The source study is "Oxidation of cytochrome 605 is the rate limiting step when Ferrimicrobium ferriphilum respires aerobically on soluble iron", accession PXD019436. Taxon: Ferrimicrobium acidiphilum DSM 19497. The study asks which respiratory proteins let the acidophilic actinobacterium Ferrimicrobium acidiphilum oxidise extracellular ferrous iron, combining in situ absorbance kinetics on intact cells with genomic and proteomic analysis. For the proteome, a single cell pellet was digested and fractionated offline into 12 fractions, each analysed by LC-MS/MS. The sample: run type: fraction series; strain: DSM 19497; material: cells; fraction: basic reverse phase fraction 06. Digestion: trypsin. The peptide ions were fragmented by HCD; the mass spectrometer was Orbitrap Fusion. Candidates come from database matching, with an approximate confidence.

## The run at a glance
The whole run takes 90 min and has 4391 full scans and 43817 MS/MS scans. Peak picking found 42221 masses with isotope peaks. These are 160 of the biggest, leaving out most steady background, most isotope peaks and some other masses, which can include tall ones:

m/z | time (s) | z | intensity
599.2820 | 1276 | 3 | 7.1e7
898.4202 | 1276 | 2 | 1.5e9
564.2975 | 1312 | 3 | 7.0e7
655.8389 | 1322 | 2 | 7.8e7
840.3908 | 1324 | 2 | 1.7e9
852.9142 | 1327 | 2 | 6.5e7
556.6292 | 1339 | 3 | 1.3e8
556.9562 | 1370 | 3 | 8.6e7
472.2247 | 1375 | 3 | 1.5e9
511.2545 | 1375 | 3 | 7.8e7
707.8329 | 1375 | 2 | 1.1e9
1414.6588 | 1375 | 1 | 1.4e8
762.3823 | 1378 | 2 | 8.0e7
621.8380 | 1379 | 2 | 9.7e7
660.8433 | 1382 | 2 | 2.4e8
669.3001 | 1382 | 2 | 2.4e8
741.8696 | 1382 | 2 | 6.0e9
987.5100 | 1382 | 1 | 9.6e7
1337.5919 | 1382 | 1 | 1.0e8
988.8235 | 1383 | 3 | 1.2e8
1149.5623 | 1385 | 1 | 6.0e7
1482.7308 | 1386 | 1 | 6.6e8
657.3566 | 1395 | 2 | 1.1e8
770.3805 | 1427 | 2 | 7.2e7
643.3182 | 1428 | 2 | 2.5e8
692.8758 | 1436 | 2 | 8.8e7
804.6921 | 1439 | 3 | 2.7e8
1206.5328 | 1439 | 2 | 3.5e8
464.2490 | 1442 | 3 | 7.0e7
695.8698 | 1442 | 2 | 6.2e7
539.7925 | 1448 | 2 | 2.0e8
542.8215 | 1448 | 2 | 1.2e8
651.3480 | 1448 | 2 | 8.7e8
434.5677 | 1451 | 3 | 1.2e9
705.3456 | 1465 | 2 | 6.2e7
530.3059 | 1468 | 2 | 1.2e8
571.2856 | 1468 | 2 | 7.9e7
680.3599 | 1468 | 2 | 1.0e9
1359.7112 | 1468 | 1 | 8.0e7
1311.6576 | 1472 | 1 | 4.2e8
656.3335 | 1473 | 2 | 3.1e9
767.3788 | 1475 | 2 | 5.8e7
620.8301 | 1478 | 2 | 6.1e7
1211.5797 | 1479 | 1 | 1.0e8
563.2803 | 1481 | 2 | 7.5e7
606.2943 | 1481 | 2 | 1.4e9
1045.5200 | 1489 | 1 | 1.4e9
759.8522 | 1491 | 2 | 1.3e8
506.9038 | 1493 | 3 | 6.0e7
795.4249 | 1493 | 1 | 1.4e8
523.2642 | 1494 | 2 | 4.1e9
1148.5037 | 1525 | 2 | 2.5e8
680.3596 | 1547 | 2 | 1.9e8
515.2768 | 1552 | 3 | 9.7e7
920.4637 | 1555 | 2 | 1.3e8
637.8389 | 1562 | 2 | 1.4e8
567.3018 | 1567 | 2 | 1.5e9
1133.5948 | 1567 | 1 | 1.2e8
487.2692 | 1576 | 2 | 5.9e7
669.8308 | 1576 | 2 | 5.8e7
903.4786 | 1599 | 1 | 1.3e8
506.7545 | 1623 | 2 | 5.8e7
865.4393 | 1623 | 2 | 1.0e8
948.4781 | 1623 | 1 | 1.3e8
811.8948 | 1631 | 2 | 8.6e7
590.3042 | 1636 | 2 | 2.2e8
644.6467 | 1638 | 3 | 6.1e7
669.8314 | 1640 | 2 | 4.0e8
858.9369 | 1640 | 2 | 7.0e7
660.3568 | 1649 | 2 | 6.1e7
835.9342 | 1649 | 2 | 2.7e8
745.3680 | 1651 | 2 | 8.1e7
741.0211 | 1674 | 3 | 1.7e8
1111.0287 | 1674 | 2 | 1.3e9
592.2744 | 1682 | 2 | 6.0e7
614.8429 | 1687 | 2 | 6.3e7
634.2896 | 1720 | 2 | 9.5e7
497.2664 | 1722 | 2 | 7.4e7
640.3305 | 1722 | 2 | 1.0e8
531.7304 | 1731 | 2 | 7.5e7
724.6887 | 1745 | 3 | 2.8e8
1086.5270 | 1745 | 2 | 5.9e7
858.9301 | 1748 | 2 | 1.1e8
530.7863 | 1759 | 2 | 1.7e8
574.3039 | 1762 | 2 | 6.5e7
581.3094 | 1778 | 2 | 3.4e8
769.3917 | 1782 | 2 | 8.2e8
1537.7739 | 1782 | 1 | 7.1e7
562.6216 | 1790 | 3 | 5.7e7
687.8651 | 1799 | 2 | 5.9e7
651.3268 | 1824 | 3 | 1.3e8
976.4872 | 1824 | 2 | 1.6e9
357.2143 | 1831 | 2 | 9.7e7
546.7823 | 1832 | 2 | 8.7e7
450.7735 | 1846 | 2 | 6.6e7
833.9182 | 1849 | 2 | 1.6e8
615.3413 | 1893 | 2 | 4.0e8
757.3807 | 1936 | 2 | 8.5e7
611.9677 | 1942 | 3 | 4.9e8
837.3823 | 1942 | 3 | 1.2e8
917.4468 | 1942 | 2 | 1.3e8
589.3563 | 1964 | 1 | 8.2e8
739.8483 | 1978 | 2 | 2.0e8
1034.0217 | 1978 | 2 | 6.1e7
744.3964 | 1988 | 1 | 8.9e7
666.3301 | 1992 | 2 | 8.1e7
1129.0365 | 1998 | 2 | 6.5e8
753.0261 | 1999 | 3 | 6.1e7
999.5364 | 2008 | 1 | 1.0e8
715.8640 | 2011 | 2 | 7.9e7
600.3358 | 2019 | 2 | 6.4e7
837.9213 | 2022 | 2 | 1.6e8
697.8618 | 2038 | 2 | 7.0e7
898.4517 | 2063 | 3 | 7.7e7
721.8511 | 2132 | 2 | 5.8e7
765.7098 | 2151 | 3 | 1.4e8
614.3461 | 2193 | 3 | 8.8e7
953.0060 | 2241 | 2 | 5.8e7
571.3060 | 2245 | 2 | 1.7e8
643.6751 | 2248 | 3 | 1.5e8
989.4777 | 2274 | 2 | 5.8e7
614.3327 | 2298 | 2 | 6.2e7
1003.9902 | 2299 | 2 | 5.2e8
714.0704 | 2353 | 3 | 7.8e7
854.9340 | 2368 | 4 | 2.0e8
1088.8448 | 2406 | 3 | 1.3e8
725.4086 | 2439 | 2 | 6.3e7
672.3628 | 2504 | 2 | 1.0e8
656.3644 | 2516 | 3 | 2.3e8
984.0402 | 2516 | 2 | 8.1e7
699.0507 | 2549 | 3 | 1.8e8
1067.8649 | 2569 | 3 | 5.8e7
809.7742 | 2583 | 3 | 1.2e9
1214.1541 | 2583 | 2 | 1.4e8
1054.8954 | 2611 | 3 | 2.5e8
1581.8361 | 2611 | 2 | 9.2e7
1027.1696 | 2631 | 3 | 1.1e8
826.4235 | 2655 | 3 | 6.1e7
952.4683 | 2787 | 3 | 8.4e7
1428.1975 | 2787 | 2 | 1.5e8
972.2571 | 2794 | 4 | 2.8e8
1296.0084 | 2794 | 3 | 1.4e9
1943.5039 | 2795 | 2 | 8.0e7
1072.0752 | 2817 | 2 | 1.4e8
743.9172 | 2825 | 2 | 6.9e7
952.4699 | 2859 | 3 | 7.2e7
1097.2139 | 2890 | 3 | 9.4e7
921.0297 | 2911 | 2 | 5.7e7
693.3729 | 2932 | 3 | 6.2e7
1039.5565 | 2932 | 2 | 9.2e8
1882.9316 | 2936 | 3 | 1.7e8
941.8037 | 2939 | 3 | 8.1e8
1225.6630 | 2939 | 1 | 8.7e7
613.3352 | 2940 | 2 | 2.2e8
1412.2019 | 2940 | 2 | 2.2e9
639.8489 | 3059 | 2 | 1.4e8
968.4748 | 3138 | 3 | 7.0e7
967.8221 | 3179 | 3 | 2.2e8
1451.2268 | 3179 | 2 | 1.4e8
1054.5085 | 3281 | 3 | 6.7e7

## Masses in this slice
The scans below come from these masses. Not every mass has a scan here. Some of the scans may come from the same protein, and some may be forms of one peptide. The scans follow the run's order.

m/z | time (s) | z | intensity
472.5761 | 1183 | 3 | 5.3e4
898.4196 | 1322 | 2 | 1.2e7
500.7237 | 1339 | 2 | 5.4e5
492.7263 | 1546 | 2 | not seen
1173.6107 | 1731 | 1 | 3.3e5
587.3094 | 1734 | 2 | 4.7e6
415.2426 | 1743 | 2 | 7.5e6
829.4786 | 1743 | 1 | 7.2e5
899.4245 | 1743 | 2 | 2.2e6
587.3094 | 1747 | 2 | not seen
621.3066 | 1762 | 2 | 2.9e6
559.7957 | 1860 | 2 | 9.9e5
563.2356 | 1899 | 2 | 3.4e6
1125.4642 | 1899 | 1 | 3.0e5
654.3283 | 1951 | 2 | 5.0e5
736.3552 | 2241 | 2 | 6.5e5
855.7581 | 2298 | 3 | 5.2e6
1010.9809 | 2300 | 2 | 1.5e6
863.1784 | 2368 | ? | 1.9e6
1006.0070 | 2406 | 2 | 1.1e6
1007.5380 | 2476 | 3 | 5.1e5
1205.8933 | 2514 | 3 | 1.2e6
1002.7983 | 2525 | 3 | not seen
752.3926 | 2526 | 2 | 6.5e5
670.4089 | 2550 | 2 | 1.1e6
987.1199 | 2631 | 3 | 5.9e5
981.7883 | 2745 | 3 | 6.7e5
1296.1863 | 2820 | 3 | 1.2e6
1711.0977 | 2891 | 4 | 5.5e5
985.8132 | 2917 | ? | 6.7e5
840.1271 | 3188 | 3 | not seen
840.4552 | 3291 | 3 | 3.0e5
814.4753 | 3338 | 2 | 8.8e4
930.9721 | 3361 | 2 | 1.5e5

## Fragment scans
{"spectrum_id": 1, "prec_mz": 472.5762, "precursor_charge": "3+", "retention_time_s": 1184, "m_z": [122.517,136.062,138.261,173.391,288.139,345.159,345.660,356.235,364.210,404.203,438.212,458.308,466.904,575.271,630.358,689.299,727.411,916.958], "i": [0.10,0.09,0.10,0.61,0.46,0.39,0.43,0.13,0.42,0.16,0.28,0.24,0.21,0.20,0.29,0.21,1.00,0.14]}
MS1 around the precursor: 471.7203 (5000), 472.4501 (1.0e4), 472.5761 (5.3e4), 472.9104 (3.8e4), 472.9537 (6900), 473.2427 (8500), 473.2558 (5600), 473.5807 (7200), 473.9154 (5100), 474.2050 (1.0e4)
Matched peaks:
727.41 → y(7)
288.14 → b(5)++
364.21 → y(7)++
345.16 → b(6)++
630.36 → y(6)
438.21 → b(4)
458.31 → y(4)
466.90 → parent-NH3+++
575.27 → b(5)
Possible sequences:
#1 HNSVHNPGDIGIR, 0.90
Source protein: Uncharacterized protein (FEAC_14830, A0A0D8FU88)

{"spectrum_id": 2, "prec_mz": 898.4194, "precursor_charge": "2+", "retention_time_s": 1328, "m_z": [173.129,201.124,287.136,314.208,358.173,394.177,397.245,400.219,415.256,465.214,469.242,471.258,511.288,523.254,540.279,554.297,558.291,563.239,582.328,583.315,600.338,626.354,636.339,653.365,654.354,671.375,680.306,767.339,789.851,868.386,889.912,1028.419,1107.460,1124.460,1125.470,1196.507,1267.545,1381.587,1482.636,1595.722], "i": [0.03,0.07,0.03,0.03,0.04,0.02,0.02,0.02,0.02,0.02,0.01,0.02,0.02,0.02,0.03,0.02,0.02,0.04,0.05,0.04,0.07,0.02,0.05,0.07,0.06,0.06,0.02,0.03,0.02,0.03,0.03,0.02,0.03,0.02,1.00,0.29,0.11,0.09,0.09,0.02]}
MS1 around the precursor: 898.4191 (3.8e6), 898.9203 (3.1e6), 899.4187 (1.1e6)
Matched peaks: none made
Possible sequences: unassigned

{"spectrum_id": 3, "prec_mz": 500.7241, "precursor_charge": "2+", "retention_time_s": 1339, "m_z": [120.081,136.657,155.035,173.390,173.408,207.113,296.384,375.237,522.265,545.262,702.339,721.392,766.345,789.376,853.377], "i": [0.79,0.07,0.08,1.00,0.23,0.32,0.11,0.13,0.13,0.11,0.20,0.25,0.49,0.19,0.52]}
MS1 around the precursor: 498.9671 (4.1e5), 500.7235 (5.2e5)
Matched peaks:
120.08 → immonium F
853.38 → y(7)
766.35 → y(6)
207.11 → a(2)
702.34 → y(6)-CH4SO
789.38 → y(7)-CH4SO
375.24 → y(3)
522.27 → y(4)
Possible sequences:
#1 FSDEM(ox)LSR, 0.99
Source protein: NADH-quinone oxidoreductase subunit E (nuoE, A0A0D8FWK8)

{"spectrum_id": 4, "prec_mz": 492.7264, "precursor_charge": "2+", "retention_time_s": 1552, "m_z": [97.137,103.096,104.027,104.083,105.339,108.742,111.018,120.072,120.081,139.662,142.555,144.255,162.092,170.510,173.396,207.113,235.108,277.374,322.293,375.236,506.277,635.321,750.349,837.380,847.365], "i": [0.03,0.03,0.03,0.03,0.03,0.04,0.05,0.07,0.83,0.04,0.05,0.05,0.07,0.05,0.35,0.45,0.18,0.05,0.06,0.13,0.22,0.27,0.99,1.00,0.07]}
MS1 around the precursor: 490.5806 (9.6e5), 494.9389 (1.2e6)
Against scan 3, this peptide measures about 16.00 Da lighter. Recurring here: that scan's y(3). Moved by the same mass: that scan's y(4) to 506.28, y(6) to 750.35, y(7) to 837.38.
Matched peaks:
837.38 → y(7)
750.35 → y(6)
120.08 → immonium F
207.11 → a(2)
635.32 → y(5)
506.28 → y(4)
235.11 → b(2)
375.24 → y(3)
Possible sequences:
#1 FSDEMLSR, 0.99
Source protein: NADH-quinone oxidoreductase subunit E (nuoE, A0A0D8FWK8)

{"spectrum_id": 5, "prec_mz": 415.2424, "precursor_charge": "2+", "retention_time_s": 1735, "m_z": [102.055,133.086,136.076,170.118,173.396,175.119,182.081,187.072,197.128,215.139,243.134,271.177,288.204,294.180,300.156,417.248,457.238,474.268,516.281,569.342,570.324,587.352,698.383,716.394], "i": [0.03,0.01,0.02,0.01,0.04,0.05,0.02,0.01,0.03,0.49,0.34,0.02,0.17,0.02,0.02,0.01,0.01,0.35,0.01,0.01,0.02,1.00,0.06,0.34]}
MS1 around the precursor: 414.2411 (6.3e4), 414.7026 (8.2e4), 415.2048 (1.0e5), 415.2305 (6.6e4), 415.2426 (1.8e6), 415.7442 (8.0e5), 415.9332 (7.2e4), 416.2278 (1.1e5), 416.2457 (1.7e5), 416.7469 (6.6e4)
Matched peaks:
587.35 → y(5)
215.14 → a(2)
474.27 → y(4)
716.39 → y(6)
243.13 → b(2)
288.20 → y(2)
698.38 → y(6)-H2O
175.12 → y(1)
102.06 → immonium E
570.32 → y(5)-NH3
300.16 → int. ELG
271.18 → y(2)-NH3
294.18 → y(5)++
187.07 → int. GE
457.24 → y(4)-NH3
417.25 → y(3)
569.34 → y(5)-H2O
Possible sequences:
#1 LELGELR, 0.99
Source protein: Uncharacterized protein (FEAC_18150, A0A0D8FT46)

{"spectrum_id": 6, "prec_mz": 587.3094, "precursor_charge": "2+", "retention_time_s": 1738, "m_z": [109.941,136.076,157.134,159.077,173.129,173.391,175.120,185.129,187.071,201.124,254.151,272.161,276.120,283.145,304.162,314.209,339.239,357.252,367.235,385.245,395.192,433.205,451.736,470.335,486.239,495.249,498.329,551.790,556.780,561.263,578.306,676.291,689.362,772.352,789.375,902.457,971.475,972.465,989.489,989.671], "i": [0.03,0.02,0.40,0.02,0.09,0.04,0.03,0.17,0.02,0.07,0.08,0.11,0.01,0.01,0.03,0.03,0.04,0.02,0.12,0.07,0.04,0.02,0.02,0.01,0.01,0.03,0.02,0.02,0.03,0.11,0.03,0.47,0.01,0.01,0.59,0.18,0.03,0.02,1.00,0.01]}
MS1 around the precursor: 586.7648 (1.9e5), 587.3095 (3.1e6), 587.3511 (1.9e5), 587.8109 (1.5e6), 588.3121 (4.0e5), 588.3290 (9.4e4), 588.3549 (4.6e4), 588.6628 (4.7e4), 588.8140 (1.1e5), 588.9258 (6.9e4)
Matched peaks:
989.49 → y(8)
789.38 → y(6)
676.29 → y(5)
157.13 → a(2)
902.46 → y(7)
185.13 → b(2)
367.24 → b(4)-H2O
561.26 → y(4)
272.16 → b(3)
173.13 → int. IS-CO
254.15 → b(3)-H2O
385.25 → b(4)
201.12 → int. IS
395.19 → y(6)++
971.48 → y(8)-H2O
175.12 → y(1)
495.25 → y(8)++
314.21 → int. ISL
578.31 → parent-H2O++
304.16 → y(2)
972.47 → y(8)-NH3
357.25 → a(4)
498.33 → b(5)
433.21 → y(3)
451.74 → y(7)++
551.79 → y(9)++
772.35 → y(6)-NH3
486.24 → y(8)-H2O++
470.34 → a(5)
Possible sequences:
#1 AISLLDQQ(deam)ER, 0.95
Source protein: Uncharacterized protein (FEAC_18150, A0A0D8FT46)

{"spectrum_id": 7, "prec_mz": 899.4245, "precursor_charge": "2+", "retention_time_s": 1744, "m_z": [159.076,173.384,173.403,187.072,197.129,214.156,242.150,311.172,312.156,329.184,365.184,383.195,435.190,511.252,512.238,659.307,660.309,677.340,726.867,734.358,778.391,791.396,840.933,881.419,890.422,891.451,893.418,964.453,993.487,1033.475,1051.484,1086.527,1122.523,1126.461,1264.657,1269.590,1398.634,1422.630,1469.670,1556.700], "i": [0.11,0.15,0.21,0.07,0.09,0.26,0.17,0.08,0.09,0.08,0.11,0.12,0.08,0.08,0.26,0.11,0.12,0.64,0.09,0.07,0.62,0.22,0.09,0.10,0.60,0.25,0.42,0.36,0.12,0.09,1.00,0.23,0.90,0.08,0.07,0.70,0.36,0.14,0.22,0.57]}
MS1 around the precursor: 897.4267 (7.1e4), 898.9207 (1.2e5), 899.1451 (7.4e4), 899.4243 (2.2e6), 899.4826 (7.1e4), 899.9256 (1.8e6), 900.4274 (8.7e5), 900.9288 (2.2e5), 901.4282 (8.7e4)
Matched peaks:
1051.48 → y(10)
1122.52 → y(11)
1269.59 → y(12)
677.34 → y(6)
778.39 → y(7)
890.42 → parent-H2O++
1556.70 → y(15)
893.42 → y(8)
964.45 → y(9)
1398.63 → y(13)
214.16 → a(2)
512.24 → b(5)-NH3
1469.67 → y(14)
242.15 → b(2)
660.31 → y(6)-NH3
383.20 → b(4)-NH3
159.08 → int. SA
659.31 → b(6)-NH3
1033.48 → y(10)-H2O
312.16 → b(3)-NH3
311.17 → b(3)-H2O
329.18 → b(3)
511.25 → b(5)-H2O
435.19 → int. SAEF
187.07 → int. AN(deam)
Possible sequences:
#1 QLSAEFASAN(deam)TPGGYQR, 0.99
Source protein: Uncharacterized protein (FEAC_18150, A0A0D8FT46)

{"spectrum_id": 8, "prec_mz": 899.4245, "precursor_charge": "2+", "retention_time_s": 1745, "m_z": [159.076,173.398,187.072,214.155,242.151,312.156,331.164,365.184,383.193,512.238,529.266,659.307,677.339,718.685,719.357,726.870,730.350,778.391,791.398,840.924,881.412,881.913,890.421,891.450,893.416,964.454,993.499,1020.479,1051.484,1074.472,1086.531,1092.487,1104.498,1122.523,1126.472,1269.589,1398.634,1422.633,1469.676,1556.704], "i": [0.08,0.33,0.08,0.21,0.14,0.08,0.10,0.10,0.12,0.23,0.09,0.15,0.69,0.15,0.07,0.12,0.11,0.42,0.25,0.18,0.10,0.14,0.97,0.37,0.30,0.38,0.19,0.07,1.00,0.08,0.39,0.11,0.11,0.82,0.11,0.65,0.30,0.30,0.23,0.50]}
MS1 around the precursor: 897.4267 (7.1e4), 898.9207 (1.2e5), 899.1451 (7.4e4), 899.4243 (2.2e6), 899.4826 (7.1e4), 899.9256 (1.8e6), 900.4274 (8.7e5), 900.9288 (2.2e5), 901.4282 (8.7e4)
Same precursor as scan 7 and at about the same time. The peaks in common include scan 7's y(8), y(9), y(10), y(11), y(12), y(13), y(14) and y(15).
Matched peaks:
1051.48 → y(10)
890.42 → parent-H2O++
1122.52 → y(11)
677.34 → y(6)
1269.59 → y(12)
1556.70 → y(15)
778.39 → y(7)
964.45 → y(9)
1398.63 → y(13)
893.42 → y(8)
512.24 → b(5)-NH3
1469.68 → y(14)
214.16 → a(2)
659.31 → b(6)-NH3
242.15 → b(2)
383.19 → b(4)-NH3
730.35 → b(7)-NH3
1104.50 → b(11)-NH3
529.27 → b(5)
187.07 → int. AN(deam)
312.16 → b(3)-NH3
159.08 → int. SA
Possible sequences:
#1 QLSAEFASAN(deam)TPGGYQR, 0.99
Source protein: Uncharacterized protein (FEAC_18150, A0A0D8FT46)

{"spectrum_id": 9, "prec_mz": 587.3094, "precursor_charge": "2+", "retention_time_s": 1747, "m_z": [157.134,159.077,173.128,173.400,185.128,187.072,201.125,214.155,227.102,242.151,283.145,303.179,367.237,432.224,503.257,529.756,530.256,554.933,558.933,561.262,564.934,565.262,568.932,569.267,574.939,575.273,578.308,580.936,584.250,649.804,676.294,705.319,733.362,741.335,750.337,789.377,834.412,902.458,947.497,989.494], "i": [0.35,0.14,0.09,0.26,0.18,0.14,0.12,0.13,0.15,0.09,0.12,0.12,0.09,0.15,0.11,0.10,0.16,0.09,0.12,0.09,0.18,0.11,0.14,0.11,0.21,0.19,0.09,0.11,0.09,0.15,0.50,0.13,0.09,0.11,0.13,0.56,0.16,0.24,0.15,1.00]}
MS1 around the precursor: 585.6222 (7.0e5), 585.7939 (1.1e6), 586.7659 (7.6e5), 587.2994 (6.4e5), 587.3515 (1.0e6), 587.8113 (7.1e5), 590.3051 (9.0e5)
Same precursor as scan 6 and at about the same time. A modification may sit on another residue here, which would move the fragments between the two sites. Shared peaks include that scan's b(2), y(4), y(5), y(6), y(7) and y(8).
Matched peaks:
989.49 → y(8)
789.38 → y(6)
676.29 → y(5)
157.13 → a(2)
902.46 → y(7)
185.13 → b(2)
432.22 → y(3)
201.13 → int. IS
173.13 → int. IS-CO
561.26 → y(4)
367.24 → b(4)-H2O
578.31 → parent-H2O++
Possible sequences:
#1 AISLLDQ(deam)QER, 0.85
#2 AISLLDQQ(deam)ER, 0.10
The site of the modification is ambiguous.
Source protein: Uncharacterized protein (FEAC_18150, A0A0D8FT46)

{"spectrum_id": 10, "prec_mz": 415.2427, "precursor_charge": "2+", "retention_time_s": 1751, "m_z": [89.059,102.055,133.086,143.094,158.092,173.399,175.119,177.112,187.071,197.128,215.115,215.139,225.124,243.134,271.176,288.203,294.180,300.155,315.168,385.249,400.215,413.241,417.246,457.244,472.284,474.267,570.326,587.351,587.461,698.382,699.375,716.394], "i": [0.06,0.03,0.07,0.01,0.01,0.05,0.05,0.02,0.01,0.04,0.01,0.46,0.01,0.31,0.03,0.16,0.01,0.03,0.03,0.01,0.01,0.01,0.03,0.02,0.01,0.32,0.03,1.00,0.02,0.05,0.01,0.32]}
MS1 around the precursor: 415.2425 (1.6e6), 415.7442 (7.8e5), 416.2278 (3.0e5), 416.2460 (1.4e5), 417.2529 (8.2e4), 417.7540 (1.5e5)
The same precursor as scan 5 and at about the same time. The peaks in common include that scan's b(2), y(1), y(2), y(3), y(4), y(5), y(5)++ and y(6).
Matched peaks:
587.35 → y(5)
215.14 → a(2)
474.27 → y(4)
716.39 → y(6)
243.13 → b(2)
288.20 → y(2)
175.12 → y(1)
698.38 → y(6)-H2O
102.06 → immonium E
570.33 → y(5)-NH3
300.16 → int. ELG
271.18 → y(2)-NH3
417.25 → y(3)
457.24 → y(4)-NH3
294.18 → y(5)++
413.24 → b(4)
400.22 → y(3)-NH3
187.07 → int. GE
225.12 → b(2)-H2O
158.09 → y(1)-NH3
Possible sequences:
#1 LELGELR, 0.99
Source protein: Uncharacterized protein (FEAC_18150, A0A0D8FT46)

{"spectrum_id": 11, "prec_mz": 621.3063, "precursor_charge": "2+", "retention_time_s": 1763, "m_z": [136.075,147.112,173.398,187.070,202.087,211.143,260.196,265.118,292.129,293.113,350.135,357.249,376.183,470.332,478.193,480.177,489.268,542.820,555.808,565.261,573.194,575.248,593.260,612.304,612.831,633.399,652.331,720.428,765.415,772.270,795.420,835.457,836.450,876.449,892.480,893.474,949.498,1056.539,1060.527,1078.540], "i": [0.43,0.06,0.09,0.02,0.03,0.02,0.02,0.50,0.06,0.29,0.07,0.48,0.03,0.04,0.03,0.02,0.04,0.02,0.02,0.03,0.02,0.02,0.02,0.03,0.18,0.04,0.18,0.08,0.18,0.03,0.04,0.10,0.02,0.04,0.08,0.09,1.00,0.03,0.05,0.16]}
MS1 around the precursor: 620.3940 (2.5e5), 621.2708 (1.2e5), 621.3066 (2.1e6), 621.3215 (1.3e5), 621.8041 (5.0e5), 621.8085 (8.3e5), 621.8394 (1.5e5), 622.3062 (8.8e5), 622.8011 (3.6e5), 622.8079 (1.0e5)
Matched peaks: none made
Possible sequences: unassigned

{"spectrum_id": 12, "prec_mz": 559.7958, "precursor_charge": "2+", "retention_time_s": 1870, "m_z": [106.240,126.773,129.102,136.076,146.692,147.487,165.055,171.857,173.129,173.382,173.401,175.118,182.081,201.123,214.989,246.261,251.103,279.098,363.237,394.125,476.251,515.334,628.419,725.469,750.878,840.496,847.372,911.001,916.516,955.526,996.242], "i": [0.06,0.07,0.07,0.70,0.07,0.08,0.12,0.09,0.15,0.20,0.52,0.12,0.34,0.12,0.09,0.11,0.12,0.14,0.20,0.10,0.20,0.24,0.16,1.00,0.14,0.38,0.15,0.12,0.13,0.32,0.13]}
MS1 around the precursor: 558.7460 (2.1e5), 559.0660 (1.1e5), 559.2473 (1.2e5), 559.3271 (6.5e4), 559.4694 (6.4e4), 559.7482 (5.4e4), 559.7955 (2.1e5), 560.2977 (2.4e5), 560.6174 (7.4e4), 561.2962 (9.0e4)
Matched peaks:
725.47 → y(6)
136.08 → immonium Y
840.50 → y(7)
955.53 → y(8)
515.33 → y(4)
363.24 → y(6)++
628.42 → y(5)
279.10 → b(2)
251.10 → a(2)
175.12 → y(1)
394.13 → b(3)
Possible sequences:
#1 YDDPIQIVR, 0.99
Source protein: alanine--glyoxylate transaminase (davT2, A0A0D8FY66)

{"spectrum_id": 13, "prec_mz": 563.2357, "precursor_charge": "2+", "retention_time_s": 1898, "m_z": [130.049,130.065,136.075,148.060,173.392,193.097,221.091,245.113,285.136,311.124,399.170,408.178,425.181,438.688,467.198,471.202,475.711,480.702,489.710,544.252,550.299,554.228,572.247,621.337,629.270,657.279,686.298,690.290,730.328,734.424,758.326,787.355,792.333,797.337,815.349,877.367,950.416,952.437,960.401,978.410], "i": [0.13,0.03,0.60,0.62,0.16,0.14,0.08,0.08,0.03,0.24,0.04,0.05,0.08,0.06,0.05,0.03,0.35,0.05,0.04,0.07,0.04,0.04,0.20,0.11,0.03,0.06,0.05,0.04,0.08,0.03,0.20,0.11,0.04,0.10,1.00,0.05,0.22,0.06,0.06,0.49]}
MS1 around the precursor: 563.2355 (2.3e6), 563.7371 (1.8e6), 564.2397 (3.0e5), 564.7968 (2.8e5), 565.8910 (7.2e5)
Matched peaks:
815.35 → b(7)
148.06 → y(1)
136.08 → immonium Y
978.41 → b(8)
311.12 → y(2)
950.42 → a(8)
572.25 → b(5)
758.33 → b(6)
193.10 → int. GY-CO
130.05 → y(1)-H2O
787.36 → a(7)
797.34 → b(7)-H2O
425.18 → b(4)
730.33 → a(6)
221.09 → int. GY
544.25 → a(5)
960.40 → b(8)-H2O
408.18 → b(7)++
480.70 → b(8)-H2O++
554.23 → y(4)
489.71 → b(8)++
399.17 → b(7)-H2O++
285.14 → int. HF
471.20 → int. GEHF
Possible sequences:
#1 TGEHFWGYE, 0.98
Source protein: alanine--glyoxylate transaminase (davT2, A0A0D8FY66)

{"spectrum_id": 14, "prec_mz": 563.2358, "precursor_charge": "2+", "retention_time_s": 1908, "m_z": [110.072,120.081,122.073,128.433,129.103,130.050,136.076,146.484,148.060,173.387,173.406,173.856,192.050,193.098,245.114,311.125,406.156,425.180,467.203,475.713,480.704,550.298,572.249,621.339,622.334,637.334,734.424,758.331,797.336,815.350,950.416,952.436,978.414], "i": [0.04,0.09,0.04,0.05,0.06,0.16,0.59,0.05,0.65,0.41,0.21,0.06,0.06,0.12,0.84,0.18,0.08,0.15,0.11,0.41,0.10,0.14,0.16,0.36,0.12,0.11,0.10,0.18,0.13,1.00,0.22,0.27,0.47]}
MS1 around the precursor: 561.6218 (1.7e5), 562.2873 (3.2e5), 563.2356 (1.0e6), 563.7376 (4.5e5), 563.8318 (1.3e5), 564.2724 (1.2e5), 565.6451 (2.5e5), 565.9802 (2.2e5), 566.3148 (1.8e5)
The same precursor as scan 13 and at about the same time. Shared peaks include scan 13's b(4), b(5), b(6), b(7), b(8), y(1) and y(2).
Matched peaks:
815.35 → b(7)
148.06 → y(1)
136.08 → immonium Y
978.41 → b(8)
950.42 → a(8)
758.33 → b(6)
311.13 → y(2)
130.05 → y(1)-H2O
572.25 → b(5)
425.18 → b(4)
797.34 → b(7)-H2O
480.70 → b(8)-H2O++
120.08 → immonium F
110.07 → immonium H
Possible sequences:
#1 TGEHFWGYE, 0.99
Source protein: alanine--glyoxylate transaminase (davT2, A0A0D8FY66)

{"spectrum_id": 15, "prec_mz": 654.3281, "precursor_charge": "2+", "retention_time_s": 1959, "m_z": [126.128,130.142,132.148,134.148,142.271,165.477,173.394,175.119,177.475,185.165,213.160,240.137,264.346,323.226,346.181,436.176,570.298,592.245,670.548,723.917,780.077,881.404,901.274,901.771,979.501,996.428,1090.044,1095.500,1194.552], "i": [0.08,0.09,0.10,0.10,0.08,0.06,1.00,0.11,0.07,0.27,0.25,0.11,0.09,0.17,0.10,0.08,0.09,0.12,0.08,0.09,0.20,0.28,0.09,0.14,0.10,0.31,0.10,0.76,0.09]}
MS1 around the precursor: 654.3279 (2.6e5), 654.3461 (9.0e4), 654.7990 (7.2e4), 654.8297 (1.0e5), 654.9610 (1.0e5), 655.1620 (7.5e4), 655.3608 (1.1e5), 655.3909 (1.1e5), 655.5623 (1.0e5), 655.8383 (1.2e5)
Matched peaks:
1095.50 → y(9)
996.43 → y(8)
881.40 → y(7)
185.17 → a(2)
213.16 → b(2)
175.12 → y(1)
1194.55 → y(10)
Possible sequences:
#1 IVVDSFDEIDR, 0.99
Source protein: Diaminopimelate decarboxylase (lysA, A0A0D8FWR6)

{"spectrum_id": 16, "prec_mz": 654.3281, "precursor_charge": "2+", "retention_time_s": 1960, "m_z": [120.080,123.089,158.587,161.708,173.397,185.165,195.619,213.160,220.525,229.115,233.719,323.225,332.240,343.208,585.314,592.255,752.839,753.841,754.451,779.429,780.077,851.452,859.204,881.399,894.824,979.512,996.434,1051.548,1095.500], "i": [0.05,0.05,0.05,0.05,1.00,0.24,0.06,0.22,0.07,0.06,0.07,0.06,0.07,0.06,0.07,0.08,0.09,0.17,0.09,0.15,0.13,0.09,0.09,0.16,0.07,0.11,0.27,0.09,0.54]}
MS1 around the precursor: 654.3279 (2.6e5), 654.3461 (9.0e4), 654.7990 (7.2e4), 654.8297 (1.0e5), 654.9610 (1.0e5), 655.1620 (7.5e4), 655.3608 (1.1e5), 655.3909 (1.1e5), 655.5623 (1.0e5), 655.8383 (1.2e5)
The same precursor as scan 15 and at about the same time. Recurring here: scan 15's b(2), y(7), y(8) and y(9).
Matched peaks:
1095.50 → y(9)
996.43 → y(8)
185.17 → a(2)
213.16 → b(2)
881.40 → y(7)
120.08 → immonium F
Possible sequences:
#1 IVVDSFDEIDR, 0.90
Source protein: Diaminopimelate decarboxylase (lysA, A0A0D8FWR6)

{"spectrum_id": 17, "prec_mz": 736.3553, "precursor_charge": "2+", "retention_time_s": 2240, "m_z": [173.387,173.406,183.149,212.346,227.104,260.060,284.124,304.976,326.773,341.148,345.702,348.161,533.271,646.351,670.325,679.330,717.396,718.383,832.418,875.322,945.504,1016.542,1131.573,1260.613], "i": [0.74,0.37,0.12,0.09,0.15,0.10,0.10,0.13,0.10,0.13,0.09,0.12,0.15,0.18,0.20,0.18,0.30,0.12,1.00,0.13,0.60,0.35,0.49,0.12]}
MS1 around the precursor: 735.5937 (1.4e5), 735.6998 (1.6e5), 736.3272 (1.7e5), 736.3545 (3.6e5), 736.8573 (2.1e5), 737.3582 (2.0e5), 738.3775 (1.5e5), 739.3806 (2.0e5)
Matched peaks:
832.42 → y(8)
945.50 → y(9)
1131.57 → y(11)
1016.54 → y(10)
717.40 → y(7)
670.33 → y(13)-H2O++
646.35 → y(6)
679.33 → y(13)++
227.10 → int. PE
533.27 → y(5)
341.15 → b(4)
1260.61 → y(12)
284.12 → int. GPE
Possible sequences:
#1 GGPEDAIDALEAASR, 0.99
Source protein: Succinate-semialdehyde dehydrogenase [NADP(+)] GabD (gabD2, A0A0D8FTL2)

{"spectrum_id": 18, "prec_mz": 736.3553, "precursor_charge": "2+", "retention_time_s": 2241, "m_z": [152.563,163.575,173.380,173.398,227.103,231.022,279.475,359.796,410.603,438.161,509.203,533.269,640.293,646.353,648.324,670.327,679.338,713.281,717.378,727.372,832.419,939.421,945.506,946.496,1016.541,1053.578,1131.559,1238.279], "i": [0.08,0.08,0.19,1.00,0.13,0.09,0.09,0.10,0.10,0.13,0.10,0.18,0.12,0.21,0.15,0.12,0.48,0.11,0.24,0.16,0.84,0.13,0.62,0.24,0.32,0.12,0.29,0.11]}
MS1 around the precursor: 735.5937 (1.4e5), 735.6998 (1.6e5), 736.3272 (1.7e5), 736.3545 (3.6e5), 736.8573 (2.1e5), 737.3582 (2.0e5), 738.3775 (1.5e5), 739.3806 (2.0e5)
The same precursor as scan 17 and at about the same time. The peaks in common include scan 17's y(5), y(6), y(8), y(9), y(10), y(11) and y(13)++.
Matched peaks:
832.42 → y(8)
945.51 → y(9)
679.34 → y(13)++
1016.54 → y(10)
1131.56 → y(11)
717.38 → y(7)
646.35 → y(6)
533.27 → y(5)
438.16 → b(5)-H2O
227.10 → int. PE
640.29 → b(7)
670.33 → y(13)-H2O++
509.20 → b(6)-H2O
Possible sequences:
#1 GGPEDAIDALEAASR, 0.99
Source protein: Succinate-semialdehyde dehydrogenase [NADP(+)] GabD (gabD2, A0A0D8FTL2)

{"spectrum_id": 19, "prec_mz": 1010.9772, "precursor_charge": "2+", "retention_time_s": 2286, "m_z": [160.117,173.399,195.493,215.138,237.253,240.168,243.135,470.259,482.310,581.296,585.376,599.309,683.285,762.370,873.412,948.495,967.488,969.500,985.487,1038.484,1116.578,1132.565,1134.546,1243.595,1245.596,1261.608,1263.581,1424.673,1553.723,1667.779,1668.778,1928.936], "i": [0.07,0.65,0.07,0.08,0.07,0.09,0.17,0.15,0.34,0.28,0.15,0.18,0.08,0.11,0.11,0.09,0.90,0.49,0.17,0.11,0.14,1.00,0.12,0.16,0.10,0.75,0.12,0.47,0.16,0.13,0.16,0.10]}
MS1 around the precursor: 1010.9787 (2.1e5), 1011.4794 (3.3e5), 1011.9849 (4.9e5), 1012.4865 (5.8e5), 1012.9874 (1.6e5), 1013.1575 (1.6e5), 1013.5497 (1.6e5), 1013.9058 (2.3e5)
Matched peaks: none made
Possible sequences: unknown

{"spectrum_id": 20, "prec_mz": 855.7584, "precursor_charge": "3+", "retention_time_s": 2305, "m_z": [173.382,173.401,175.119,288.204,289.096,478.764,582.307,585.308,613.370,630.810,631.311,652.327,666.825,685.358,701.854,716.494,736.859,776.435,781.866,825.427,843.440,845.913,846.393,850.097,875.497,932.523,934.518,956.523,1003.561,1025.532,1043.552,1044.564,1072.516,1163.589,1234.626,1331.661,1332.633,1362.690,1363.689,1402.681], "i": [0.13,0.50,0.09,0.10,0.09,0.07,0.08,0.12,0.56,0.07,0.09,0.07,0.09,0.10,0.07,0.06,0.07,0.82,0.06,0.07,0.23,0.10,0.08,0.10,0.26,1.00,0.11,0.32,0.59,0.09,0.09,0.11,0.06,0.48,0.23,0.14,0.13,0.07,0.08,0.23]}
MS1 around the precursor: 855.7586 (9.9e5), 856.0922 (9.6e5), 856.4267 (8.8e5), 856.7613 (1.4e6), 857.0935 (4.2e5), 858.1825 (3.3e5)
Matched peaks:
932.52 → y(8)
776.44 → y(6)
1003.56 → y(9)
613.37 → y(5)
1163.59 → y(10)
956.52 → b(9)
875.50 → y(7)
1402.68 → b(14)
1234.63 → y(11)
843.44 → b(8)
1331.66 → b(13)
1044.56 → b(10) M+1
288.20 → y(2)
850.10 → parent-NH3+++
685.36 → b(6)
289.10 → int. C(cam)GA
1025.53 → b(10)-H2O
631.31 → b(12)++ M+1
1043.55 → b(10)
175.12 → y(1)
1363.69 → y(13) M+1
582.31 → y(10)++
1362.69 → y(13)
478.76 → b(9)++
701.85 → b(14)++
825.43 → b(8)-H2O
630.81 → b(12)++
781.87 → b(15)++
Possible sequences:
#1 LSSHIFSAISC(cam)GAAC(cam)AGVYPVELR, 0.99
Source protein: Uncharacterized protein (FEAC_18150, A0A0D8FT46)

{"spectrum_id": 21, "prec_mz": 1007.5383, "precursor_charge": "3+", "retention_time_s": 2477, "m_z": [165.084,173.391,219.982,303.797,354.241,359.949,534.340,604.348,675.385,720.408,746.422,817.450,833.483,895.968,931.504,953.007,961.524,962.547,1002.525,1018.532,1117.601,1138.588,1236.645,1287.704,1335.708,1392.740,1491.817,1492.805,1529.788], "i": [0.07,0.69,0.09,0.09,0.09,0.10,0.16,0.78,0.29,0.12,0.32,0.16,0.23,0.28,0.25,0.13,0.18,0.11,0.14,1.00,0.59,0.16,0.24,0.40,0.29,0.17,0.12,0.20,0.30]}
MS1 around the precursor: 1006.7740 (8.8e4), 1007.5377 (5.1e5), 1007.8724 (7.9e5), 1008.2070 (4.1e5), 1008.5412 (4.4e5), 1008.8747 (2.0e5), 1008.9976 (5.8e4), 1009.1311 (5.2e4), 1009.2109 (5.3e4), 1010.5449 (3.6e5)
Matched peaks:
1018.53 → y(11)
604.35 → y(6)
1117.60 → y(12)
1287.70 → y(14)
746.42 → y(8)
1529.79 → y(16)
1335.71 → b(13)
675.39 → y(7)
895.97 → b(18)++
931.50 → y(10)
1236.65 → b(12)
833.48 → b(8)
1392.74 → b(14)
534.34 → b(5)
817.45 → y(9)
720.41 → b(7)
1491.82 → b(15)
Possible sequences:
#1 VHLAIDALQSGMVGVNQGLVSNAAAPFGGVK, 0.99
Source protein: Succinate-semialdehyde dehydrogenase [NADP(+)] GabD (gabD2, A0A0D8FTL2)

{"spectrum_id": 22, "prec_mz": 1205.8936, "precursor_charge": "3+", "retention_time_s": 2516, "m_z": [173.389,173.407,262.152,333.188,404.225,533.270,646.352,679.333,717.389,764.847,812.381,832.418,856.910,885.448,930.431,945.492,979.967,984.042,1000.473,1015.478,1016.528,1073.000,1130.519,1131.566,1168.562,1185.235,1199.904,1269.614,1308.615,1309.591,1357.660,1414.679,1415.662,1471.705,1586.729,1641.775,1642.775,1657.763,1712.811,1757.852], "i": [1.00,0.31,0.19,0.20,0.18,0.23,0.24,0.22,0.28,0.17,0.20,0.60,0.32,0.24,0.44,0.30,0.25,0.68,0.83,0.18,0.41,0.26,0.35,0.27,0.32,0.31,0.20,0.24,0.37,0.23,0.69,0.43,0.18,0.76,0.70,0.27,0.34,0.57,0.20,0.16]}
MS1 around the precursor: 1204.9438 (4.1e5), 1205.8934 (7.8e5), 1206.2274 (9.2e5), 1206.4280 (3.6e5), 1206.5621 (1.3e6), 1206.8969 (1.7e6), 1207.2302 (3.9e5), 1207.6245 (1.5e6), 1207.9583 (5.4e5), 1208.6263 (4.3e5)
Relative to scan 17, the neutral mass is about 2143.96 Da heavier. The peaks in common include scan 17's y(5), y(6), y(7), y(8), y(9), y(10), y(11) and y(13)++.
Matched peaks:
1000.47 → b(9)
1471.71 → y(15)
1586.73 → y(16)
1357.66 → y(13)
832.42 → y(8)
1657.76 → y(17)
930.43 → b(18)++
1414.68 → y(14)
1016.53 → y(10)
1308.62 → y(27)++
1642.78 → b(16) M+1
1168.56 → b(11)
856.91 → b(17)++
945.49 → y(9)
717.39 → y(7)
1641.78 → b(16)
1131.57 → y(11)
1073.00 → b(21)++
979.97 → b(19)++
646.35 → y(6)
1269.61 → b(12)
885.45 → b(8)
1309.59 → b(13)-NH3
533.27 → y(5)
679.33 → y(13)++
333.19 → y(3)
812.38 → b(16)-H2O++
1712.81 → b(17)
1199.90 → parent-H2O+++
262.15 → y(2)
1015.48 → b(20)++
404.23 → y(4)
764.85 → b(15)++
Possible sequences:
#1 SGNELRVEDPATGDSIAM(ox)VADGGPEDAIDALEAASR, 0.99
Source protein: Succinate-semialdehyde dehydrogenase [NADP(+)] GabD (gabD2, A0A0D8FTL2)

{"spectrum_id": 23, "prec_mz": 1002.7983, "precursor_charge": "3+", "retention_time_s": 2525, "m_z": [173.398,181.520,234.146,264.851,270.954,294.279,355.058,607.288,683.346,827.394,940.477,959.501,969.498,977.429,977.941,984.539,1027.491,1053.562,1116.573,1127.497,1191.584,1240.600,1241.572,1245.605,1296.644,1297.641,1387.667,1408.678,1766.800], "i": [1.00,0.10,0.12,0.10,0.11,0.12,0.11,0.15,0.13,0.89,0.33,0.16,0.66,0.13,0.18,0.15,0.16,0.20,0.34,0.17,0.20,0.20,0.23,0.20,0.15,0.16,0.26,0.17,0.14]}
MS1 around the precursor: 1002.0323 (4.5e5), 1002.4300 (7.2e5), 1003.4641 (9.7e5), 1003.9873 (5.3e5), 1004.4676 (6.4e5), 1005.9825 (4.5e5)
Matched peaks:
827.39 → y(8)
940.48 → y(9)
1387.67 → b(10)
1241.57 → b(20)++
1240.60 → b(9)
1053.56 → y(10)
1127.50 → b(8)
1297.64 → y(12) M+1
1296.64 → y(12)
1766.80 → y(15)
683.35 → y(6)
977.43 → b(14)++
234.15 → y(2)
Possible sequences:
#1 LYLHYC(cam)NYLFC(cam)YNELLGSGTYQSK, 0.90
Source protein: Uncharacterized protein (FEAC_14830, A0A0D8FU88)

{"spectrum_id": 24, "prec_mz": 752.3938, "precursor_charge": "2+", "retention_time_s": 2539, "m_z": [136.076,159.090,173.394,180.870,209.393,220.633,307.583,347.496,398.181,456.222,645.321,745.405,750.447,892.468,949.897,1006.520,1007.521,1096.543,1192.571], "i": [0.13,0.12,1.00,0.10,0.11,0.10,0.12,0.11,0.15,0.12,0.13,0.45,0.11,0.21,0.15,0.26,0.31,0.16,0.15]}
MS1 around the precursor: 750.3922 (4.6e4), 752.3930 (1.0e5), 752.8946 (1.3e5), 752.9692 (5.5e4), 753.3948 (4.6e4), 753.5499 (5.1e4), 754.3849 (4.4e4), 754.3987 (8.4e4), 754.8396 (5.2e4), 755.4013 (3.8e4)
Matched peaks:
745.41 → y(7)
1007.52 → y(9) M+1
1006.52 → y(9)
892.47 → y(8)
398.18 → int. PWN
1192.57 → y(10)
645.32 → y(11)++
159.09 → immonium W
Possible sequences:
#1 ITPWNFPLAMGTR, 0.90
Source protein: Succinate-semialdehyde dehydrogenase [NADP(+)] GabD (gabD2, A0A0D8FTL2)

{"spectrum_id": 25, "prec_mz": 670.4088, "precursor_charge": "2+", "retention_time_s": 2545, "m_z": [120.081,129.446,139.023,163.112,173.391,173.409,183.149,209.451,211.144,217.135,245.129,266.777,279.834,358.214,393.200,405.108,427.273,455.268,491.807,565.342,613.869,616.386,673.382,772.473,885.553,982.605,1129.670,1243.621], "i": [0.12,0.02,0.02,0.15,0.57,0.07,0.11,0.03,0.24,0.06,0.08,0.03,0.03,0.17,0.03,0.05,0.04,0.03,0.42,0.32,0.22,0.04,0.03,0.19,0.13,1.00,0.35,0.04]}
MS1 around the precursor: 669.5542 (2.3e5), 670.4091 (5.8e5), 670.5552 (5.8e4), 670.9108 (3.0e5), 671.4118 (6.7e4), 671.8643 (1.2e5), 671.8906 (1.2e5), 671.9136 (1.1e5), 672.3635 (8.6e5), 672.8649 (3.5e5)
Matched peaks:
982.61 → y(9)
491.81 → y(9)++
1129.67 → y(10)
565.34 → y(10)++
211.14 → b(2)
613.87 → y(11)++
772.47 → y(7)
358.21 → b(3)
885.55 → y(8)
120.08 → immonium F
183.15 → a(2)
245.13 → int. PF
217.14 → int. PF-CO
616.39 → y(5)
427.27 → a(4)
455.27 → b(4)
Possible sequences:
#1 LPFPIGVQLSIR, 0.99
Source protein: Uncharacterized protein (FEAC_18150, A0A0D8FT46)

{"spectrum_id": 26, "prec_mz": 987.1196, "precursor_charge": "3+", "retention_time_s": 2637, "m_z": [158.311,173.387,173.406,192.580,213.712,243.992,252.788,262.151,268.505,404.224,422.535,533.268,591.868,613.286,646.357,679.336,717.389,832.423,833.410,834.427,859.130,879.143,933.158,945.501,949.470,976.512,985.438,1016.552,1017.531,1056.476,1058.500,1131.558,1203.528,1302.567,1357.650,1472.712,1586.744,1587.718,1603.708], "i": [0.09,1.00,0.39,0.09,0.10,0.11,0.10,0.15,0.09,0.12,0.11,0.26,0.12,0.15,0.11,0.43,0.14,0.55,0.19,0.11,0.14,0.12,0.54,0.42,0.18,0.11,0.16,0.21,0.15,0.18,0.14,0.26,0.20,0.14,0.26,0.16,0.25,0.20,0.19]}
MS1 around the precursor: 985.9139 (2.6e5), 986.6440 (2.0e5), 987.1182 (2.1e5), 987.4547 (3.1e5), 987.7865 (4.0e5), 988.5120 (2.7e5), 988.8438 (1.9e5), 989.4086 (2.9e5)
Compared with scan 22, the neutral mass is about 656.32 Da lighter. The peaks in common include that scan's y(7), y(8), y(9), y(10), y(11), y(13), y(13)++ and y(16). Shifted by that mass: scan 22's b(12) to 613.29 (b(6) here), b(16) to 985.44 (b(10) here), b(17) to 1056.48 (b(11) here).
Matched peaks:
832.42 → y(8)
679.34 → y(13)++
945.50 → y(9)
1131.56 → y(11)
1357.65 → y(13)
533.27 → y(5)
1586.74 → y(16)
1016.55 → y(10)
1203.53 → b(12)
1056.48 → b(11)
985.44 → b(10)
262.15 → y(2)
613.29 → b(6)
1302.57 → b(13)
717.39 → y(7)
404.22 → y(4)
646.36 → y(6)
Possible sequences:
#1 VEDPATGDSIAM(ox)VADGGPEDAIDALEAASR, 0.99
Source protein: Succinate-semialdehyde dehydrogenase [NADP(+)] GabD (gabD2, A0A0D8FTL2)

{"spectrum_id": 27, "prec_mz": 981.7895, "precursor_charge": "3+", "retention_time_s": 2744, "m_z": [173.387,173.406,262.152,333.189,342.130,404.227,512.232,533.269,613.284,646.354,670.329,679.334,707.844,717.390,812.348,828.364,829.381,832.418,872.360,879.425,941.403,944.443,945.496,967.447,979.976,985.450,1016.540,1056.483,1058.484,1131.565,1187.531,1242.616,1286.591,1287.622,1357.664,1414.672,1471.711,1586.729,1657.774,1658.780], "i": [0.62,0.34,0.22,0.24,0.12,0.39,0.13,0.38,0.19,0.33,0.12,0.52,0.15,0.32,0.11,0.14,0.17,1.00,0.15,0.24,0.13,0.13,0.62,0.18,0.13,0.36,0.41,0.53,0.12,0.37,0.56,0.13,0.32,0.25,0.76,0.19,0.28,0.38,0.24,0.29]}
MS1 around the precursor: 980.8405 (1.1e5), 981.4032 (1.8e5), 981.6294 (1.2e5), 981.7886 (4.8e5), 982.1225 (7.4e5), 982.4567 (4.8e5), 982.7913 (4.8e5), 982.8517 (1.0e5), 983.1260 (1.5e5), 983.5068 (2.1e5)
Relative to scan 26, the neutral mass is about 15.99 Da lighter. Shared peaks include scan 26's y(6), y(7), y(8), y(9), y(10), y(11), y(13) and y(13)++. Moved by the same mass: scan 26's b(12) to 1187.53, b(13) to 1286.59.
Matched peaks:
832.42 → y(8)
1357.66 → y(13)
945.50 → y(9)
1187.53 → b(12)
1056.48 → b(11)
679.33 → y(13)++
1016.54 → y(10)
404.23 → y(4)
533.27 → y(5)
1131.57 → y(11)
985.45 → b(10)
646.35 → y(6)
1286.59 → b(13)
717.39 → y(7)
1658.78 → y(17) M+1
1471.71 → y(15)
333.19 → y(3)
1657.77 → y(17)
262.15 → y(2)
1414.67 → y(14)
613.28 → b(6)
967.45 → b(10)-H2O
829.38 → y(17)++
872.36 → b(9)
707.84 → y(14)++
944.44 → y(19)++
512.23 → b(5)
670.33 → y(13)-H2O++
342.13 → int. EDP
Possible sequences:
#1 VEDPATGDSIAMVADGGPEDAIDALEAASR, 0.99
Source protein: Succinate-semialdehyde dehydrogenase [NADP(+)] GabD (gabD2, A0A0D8FTL2)

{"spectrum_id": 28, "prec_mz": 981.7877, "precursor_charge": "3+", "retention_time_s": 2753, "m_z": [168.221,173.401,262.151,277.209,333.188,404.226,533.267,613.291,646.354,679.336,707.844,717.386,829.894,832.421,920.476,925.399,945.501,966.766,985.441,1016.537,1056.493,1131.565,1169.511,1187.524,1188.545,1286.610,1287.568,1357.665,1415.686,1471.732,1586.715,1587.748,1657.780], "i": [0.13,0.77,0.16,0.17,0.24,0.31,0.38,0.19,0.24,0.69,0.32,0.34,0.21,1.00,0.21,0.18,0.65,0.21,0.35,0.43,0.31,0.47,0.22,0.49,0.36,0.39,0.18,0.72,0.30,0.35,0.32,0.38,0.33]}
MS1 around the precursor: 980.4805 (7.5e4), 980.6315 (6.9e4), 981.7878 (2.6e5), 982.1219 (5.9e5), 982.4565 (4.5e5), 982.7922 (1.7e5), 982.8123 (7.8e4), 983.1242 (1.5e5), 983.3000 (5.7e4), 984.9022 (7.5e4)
The same precursor as scan 27 and at about the same time. The peaks in common include that scan's y(9), y(10), y(11), y(13), y(13)++, y(14)++, y(15) and y(17).
Matched peaks:
832.42 → y(8)
1357.67 → y(13)
679.34 → y(13)++
945.50 → y(9)
1187.52 → b(12)
1131.57 → y(11)
1016.54 → y(10)
1286.61 → b(13)
533.27 → y(5)
985.44 → b(10)
1471.73 → y(15)
717.39 → y(7)
1657.78 → y(17)
1586.72 → b(17)
707.84 → y(14)++
404.23 → y(4)
1056.49 → b(11)
646.35 → y(6)
333.19 → y(3)
1169.51 → b(12)-H2O
613.29 → b(6)
262.15 → y(2)
Possible sequences:
#1 VEDPATGDSIAMVADGGPEDAIDALEAASR, 0.99
Source protein: Succinate-semialdehyde dehydrogenase [NADP(+)] GabD (gabD2, A0A0D8FTL2)

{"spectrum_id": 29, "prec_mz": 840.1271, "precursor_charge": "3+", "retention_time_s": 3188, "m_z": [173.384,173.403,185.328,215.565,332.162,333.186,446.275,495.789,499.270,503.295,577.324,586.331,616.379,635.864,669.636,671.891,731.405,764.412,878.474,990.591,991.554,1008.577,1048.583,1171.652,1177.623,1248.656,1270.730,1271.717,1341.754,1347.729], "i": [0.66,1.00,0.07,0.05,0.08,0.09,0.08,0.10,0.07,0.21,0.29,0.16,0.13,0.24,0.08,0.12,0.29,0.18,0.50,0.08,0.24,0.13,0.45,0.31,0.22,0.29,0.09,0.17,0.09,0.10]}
Matched peaks:
878.47 → y(8)
1048.58 → y(10)
1171.65 → b(10)
1248.66 → y(12)
577.32 → b(10)-H2O++
731.41 → y(7)
635.86 → b(11)++
991.55 → y(9)
1177.62 → y(11)
503.30 → y(5)
764.41 → b(14)++
586.33 → b(10)++
616.38 → y(6)
1008.58 → b(9)
495.79 → b(9)-H2O++
1347.73 → y(13)
1270.73 → b(11)
1341.75 → b(12)
333.19 → y(3)
990.59 → b(9)-H2O
446.28 → y(4)
Possible sequences:
#1 VLRPQEIATYVAEGLFDLGITGR, 0.99
Source protein: ATP phosphoribosyltransferase (hisG, A0A0D8FT84)

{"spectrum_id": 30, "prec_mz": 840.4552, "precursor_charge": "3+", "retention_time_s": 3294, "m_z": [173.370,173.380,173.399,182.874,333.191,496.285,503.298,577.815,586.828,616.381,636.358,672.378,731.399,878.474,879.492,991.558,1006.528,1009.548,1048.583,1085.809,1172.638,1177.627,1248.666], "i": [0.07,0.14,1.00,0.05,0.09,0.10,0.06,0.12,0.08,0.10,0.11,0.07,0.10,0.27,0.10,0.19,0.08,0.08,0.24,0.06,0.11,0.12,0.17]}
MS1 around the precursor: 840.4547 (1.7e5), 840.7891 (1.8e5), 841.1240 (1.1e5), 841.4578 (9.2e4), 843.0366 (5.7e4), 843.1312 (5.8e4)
Against scan 29, the neutral mass is about 0.98 Da heavier. Shared peaks include that scan's y(5), y(6), y(7), y(8), y(9), y(10), y(11) and y(12). Shifted by that mass, divided by the ion's charge: scan 29's b(10) to 1172.64, b(10)++ to 586.83, b(11)++ to 636.36.
Matched peaks:
878.47 → y(8)
1048.58 → y(10)
991.56 → y(9)
1248.67 → y(12)
1177.63 → y(11)
577.82 → b(10)-H2O++
636.36 → b(11)++
1172.64 → b(10)
616.38 → y(6)
496.29 → y(9)++
731.40 → y(7)
333.19 → y(3)
586.83 → b(10)++
503.30 → y(5)
Possible sequences:
#1 VLRPQ(deam)EIATYVAEGLFDLGITGR, 0.80
#2 another sequence or form, 0.20
Source protein: ATP phosphoribosyltransferase (hisG, A0A0D8FT84), if the peptide is right

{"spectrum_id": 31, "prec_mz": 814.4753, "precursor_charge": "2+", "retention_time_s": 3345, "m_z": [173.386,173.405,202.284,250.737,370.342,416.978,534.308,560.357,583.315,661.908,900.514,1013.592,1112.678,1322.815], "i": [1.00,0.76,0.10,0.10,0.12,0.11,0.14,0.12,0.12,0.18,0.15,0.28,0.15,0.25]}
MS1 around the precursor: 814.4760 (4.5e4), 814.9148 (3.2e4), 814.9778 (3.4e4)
Matched peaks:
1013.59 → y(9)
1322.82 → y(12)
661.91 → y(12)++
900.51 → y(8)
1112.68 → y(10)
Possible sequences:
#1 YAAPLVIAVIEELAR, 0.90
Source protein: Peptidase M20 dimerisation domain-containing protein (FEAC_27960, A0A0D8FQP2)

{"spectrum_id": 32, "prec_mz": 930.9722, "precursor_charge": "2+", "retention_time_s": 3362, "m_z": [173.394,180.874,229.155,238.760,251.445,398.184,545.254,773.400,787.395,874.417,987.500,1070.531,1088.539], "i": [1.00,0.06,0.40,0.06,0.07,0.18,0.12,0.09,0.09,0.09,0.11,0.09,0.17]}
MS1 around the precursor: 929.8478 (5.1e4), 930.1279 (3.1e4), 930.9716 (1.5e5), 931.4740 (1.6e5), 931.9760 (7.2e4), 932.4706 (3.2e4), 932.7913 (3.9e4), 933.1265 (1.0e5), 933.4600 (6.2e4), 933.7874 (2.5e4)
Matched peaks:
229.16 → y(2)
398.18 → int. PWN
1088.54 → b(10)
545.25 → int. PWNF
987.50 → b(9)
874.42 → b(8)
1070.53 → b(10)-H2O
773.40 → y(6)
Possible sequences:
#1 SPVGPC(cam)YLITPWNFPL, 0.90
Source protein: Succinate-semialdehyde dehydrogenase [NADP(+)] GabD (gabD2, A0A0D8FTL2)

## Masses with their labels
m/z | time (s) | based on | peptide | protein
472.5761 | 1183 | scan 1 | HNSVHNPGDIGIR | Uncharacterized protein (A0A0D8FU88)
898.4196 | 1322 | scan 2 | no label | -
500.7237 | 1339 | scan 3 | FSDEM(ox)LSR | nuoE
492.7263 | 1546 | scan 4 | FSDEMLSR | nuoE
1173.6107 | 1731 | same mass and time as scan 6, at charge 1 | AISLLDQQ(deam)ER | Uncharacterized protein (A0A0D8FT46)
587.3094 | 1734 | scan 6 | AISLLDQQ(deam)ER | Uncharacterized protein (A0A0D8FT46)
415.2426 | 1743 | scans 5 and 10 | LELGELR | Uncharacterized protein (A0A0D8FT46)
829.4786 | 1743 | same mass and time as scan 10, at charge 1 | LELGELR | Uncharacterized protein (A0A0D8FT46)
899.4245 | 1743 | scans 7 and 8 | QLSAEFASAN(deam)TPGGYQR | Uncharacterized protein (A0A0D8FT46)
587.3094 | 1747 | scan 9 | AISLLDQ(deam)QER (site uncertain) | Uncharacterized protein (A0A0D8FT46)
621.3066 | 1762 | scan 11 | no label | -
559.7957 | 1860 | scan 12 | YDDPIQIVR | davT2
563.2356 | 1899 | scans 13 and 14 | TGEHFWGYE | davT2
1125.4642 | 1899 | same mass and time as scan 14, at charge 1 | TGEHFWGYE | davT2
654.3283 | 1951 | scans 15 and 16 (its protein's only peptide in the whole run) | IVVDSFDEIDR | lysA (rests on one peptide)
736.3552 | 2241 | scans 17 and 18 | GGPEDAIDALEAASR | gabD2
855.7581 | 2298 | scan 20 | LSSHIFSAISC(cam)GAAC(cam)AGVYPVELR | Uncharacterized protein (A0A0D8FT46)
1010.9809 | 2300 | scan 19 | no label | -
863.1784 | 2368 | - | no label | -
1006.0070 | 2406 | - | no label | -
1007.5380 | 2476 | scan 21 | VHLAIDALQSGMVGVNQGLVSNAAAPFGGVK | gabD2
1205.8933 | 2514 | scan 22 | SGNELRVEDPATGDSIAM(ox)VADGGPEDAIDALEAASR | gabD2
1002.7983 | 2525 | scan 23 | LYLHYC(cam)NYLFC(cam)YNELLGSGTYQSK | Uncharacterized protein (A0A0D8FU88)
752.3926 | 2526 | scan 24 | ITPWNFPLAMGTR | gabD2
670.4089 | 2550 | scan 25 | LPFPIGVQLSIR | Uncharacterized protein (A0A0D8FT46)
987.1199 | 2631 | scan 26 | VEDPATGDSIAM(ox)VADGGPEDAIDALEAASR | gabD2
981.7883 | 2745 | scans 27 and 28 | VEDPATGDSIAMVADGGPEDAIDALEAASR | gabD2
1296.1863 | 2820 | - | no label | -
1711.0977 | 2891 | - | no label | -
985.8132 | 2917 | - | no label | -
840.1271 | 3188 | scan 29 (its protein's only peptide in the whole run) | VLRPQEIATYVAEGLFDLGITGR | hisG (rests on one peptide)
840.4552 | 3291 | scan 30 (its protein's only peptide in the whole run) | VLRPQ(deam)EIATYVAEGLFDLGITGR (uncertain) | hisG, if the peptide is right (rests on one peptide)
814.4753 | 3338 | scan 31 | YAAPLVIAVIEELAR | Peptidase M20 dimerisation domain-containing protein (A0A0D8FQP2)
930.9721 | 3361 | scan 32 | SPVGPC(cam)YLITPWNFPL | gabD2

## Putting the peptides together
- Scans 1 and 23: 2 peptides of Uncharacterized protein (FEAC_14830, A0A0D8FU88). These scans cover residues 102-114 and 132-155 of its 208 residues.
- Scans 5, 6, 7, 8, 9, 10, 20 and 25: 5 peptides of Uncharacterized protein (FEAC_18150, A0A0D8FT46). These scans cover residues 109-132, 273-279, 321-337, 465-474 and 505-516 of its 609 residues.
- Scans 12, 13 and 14: 2 peptides of alanine--glyoxylate transaminase (davT2, A0A0D8FY66). These scans cover residues 21-29 and 251-259 of its 428 residues.
- Scans 17, 18, 21, 22, 24, 26, 27, 28 and 32: 6 peptides of Succinate-semialdehyde dehydrogenase [NADP(+)] GabD (gabD2, A0A0D8FTL2). These scans cover residues 29-64, 150-170 and 432-462 of its 489 residues.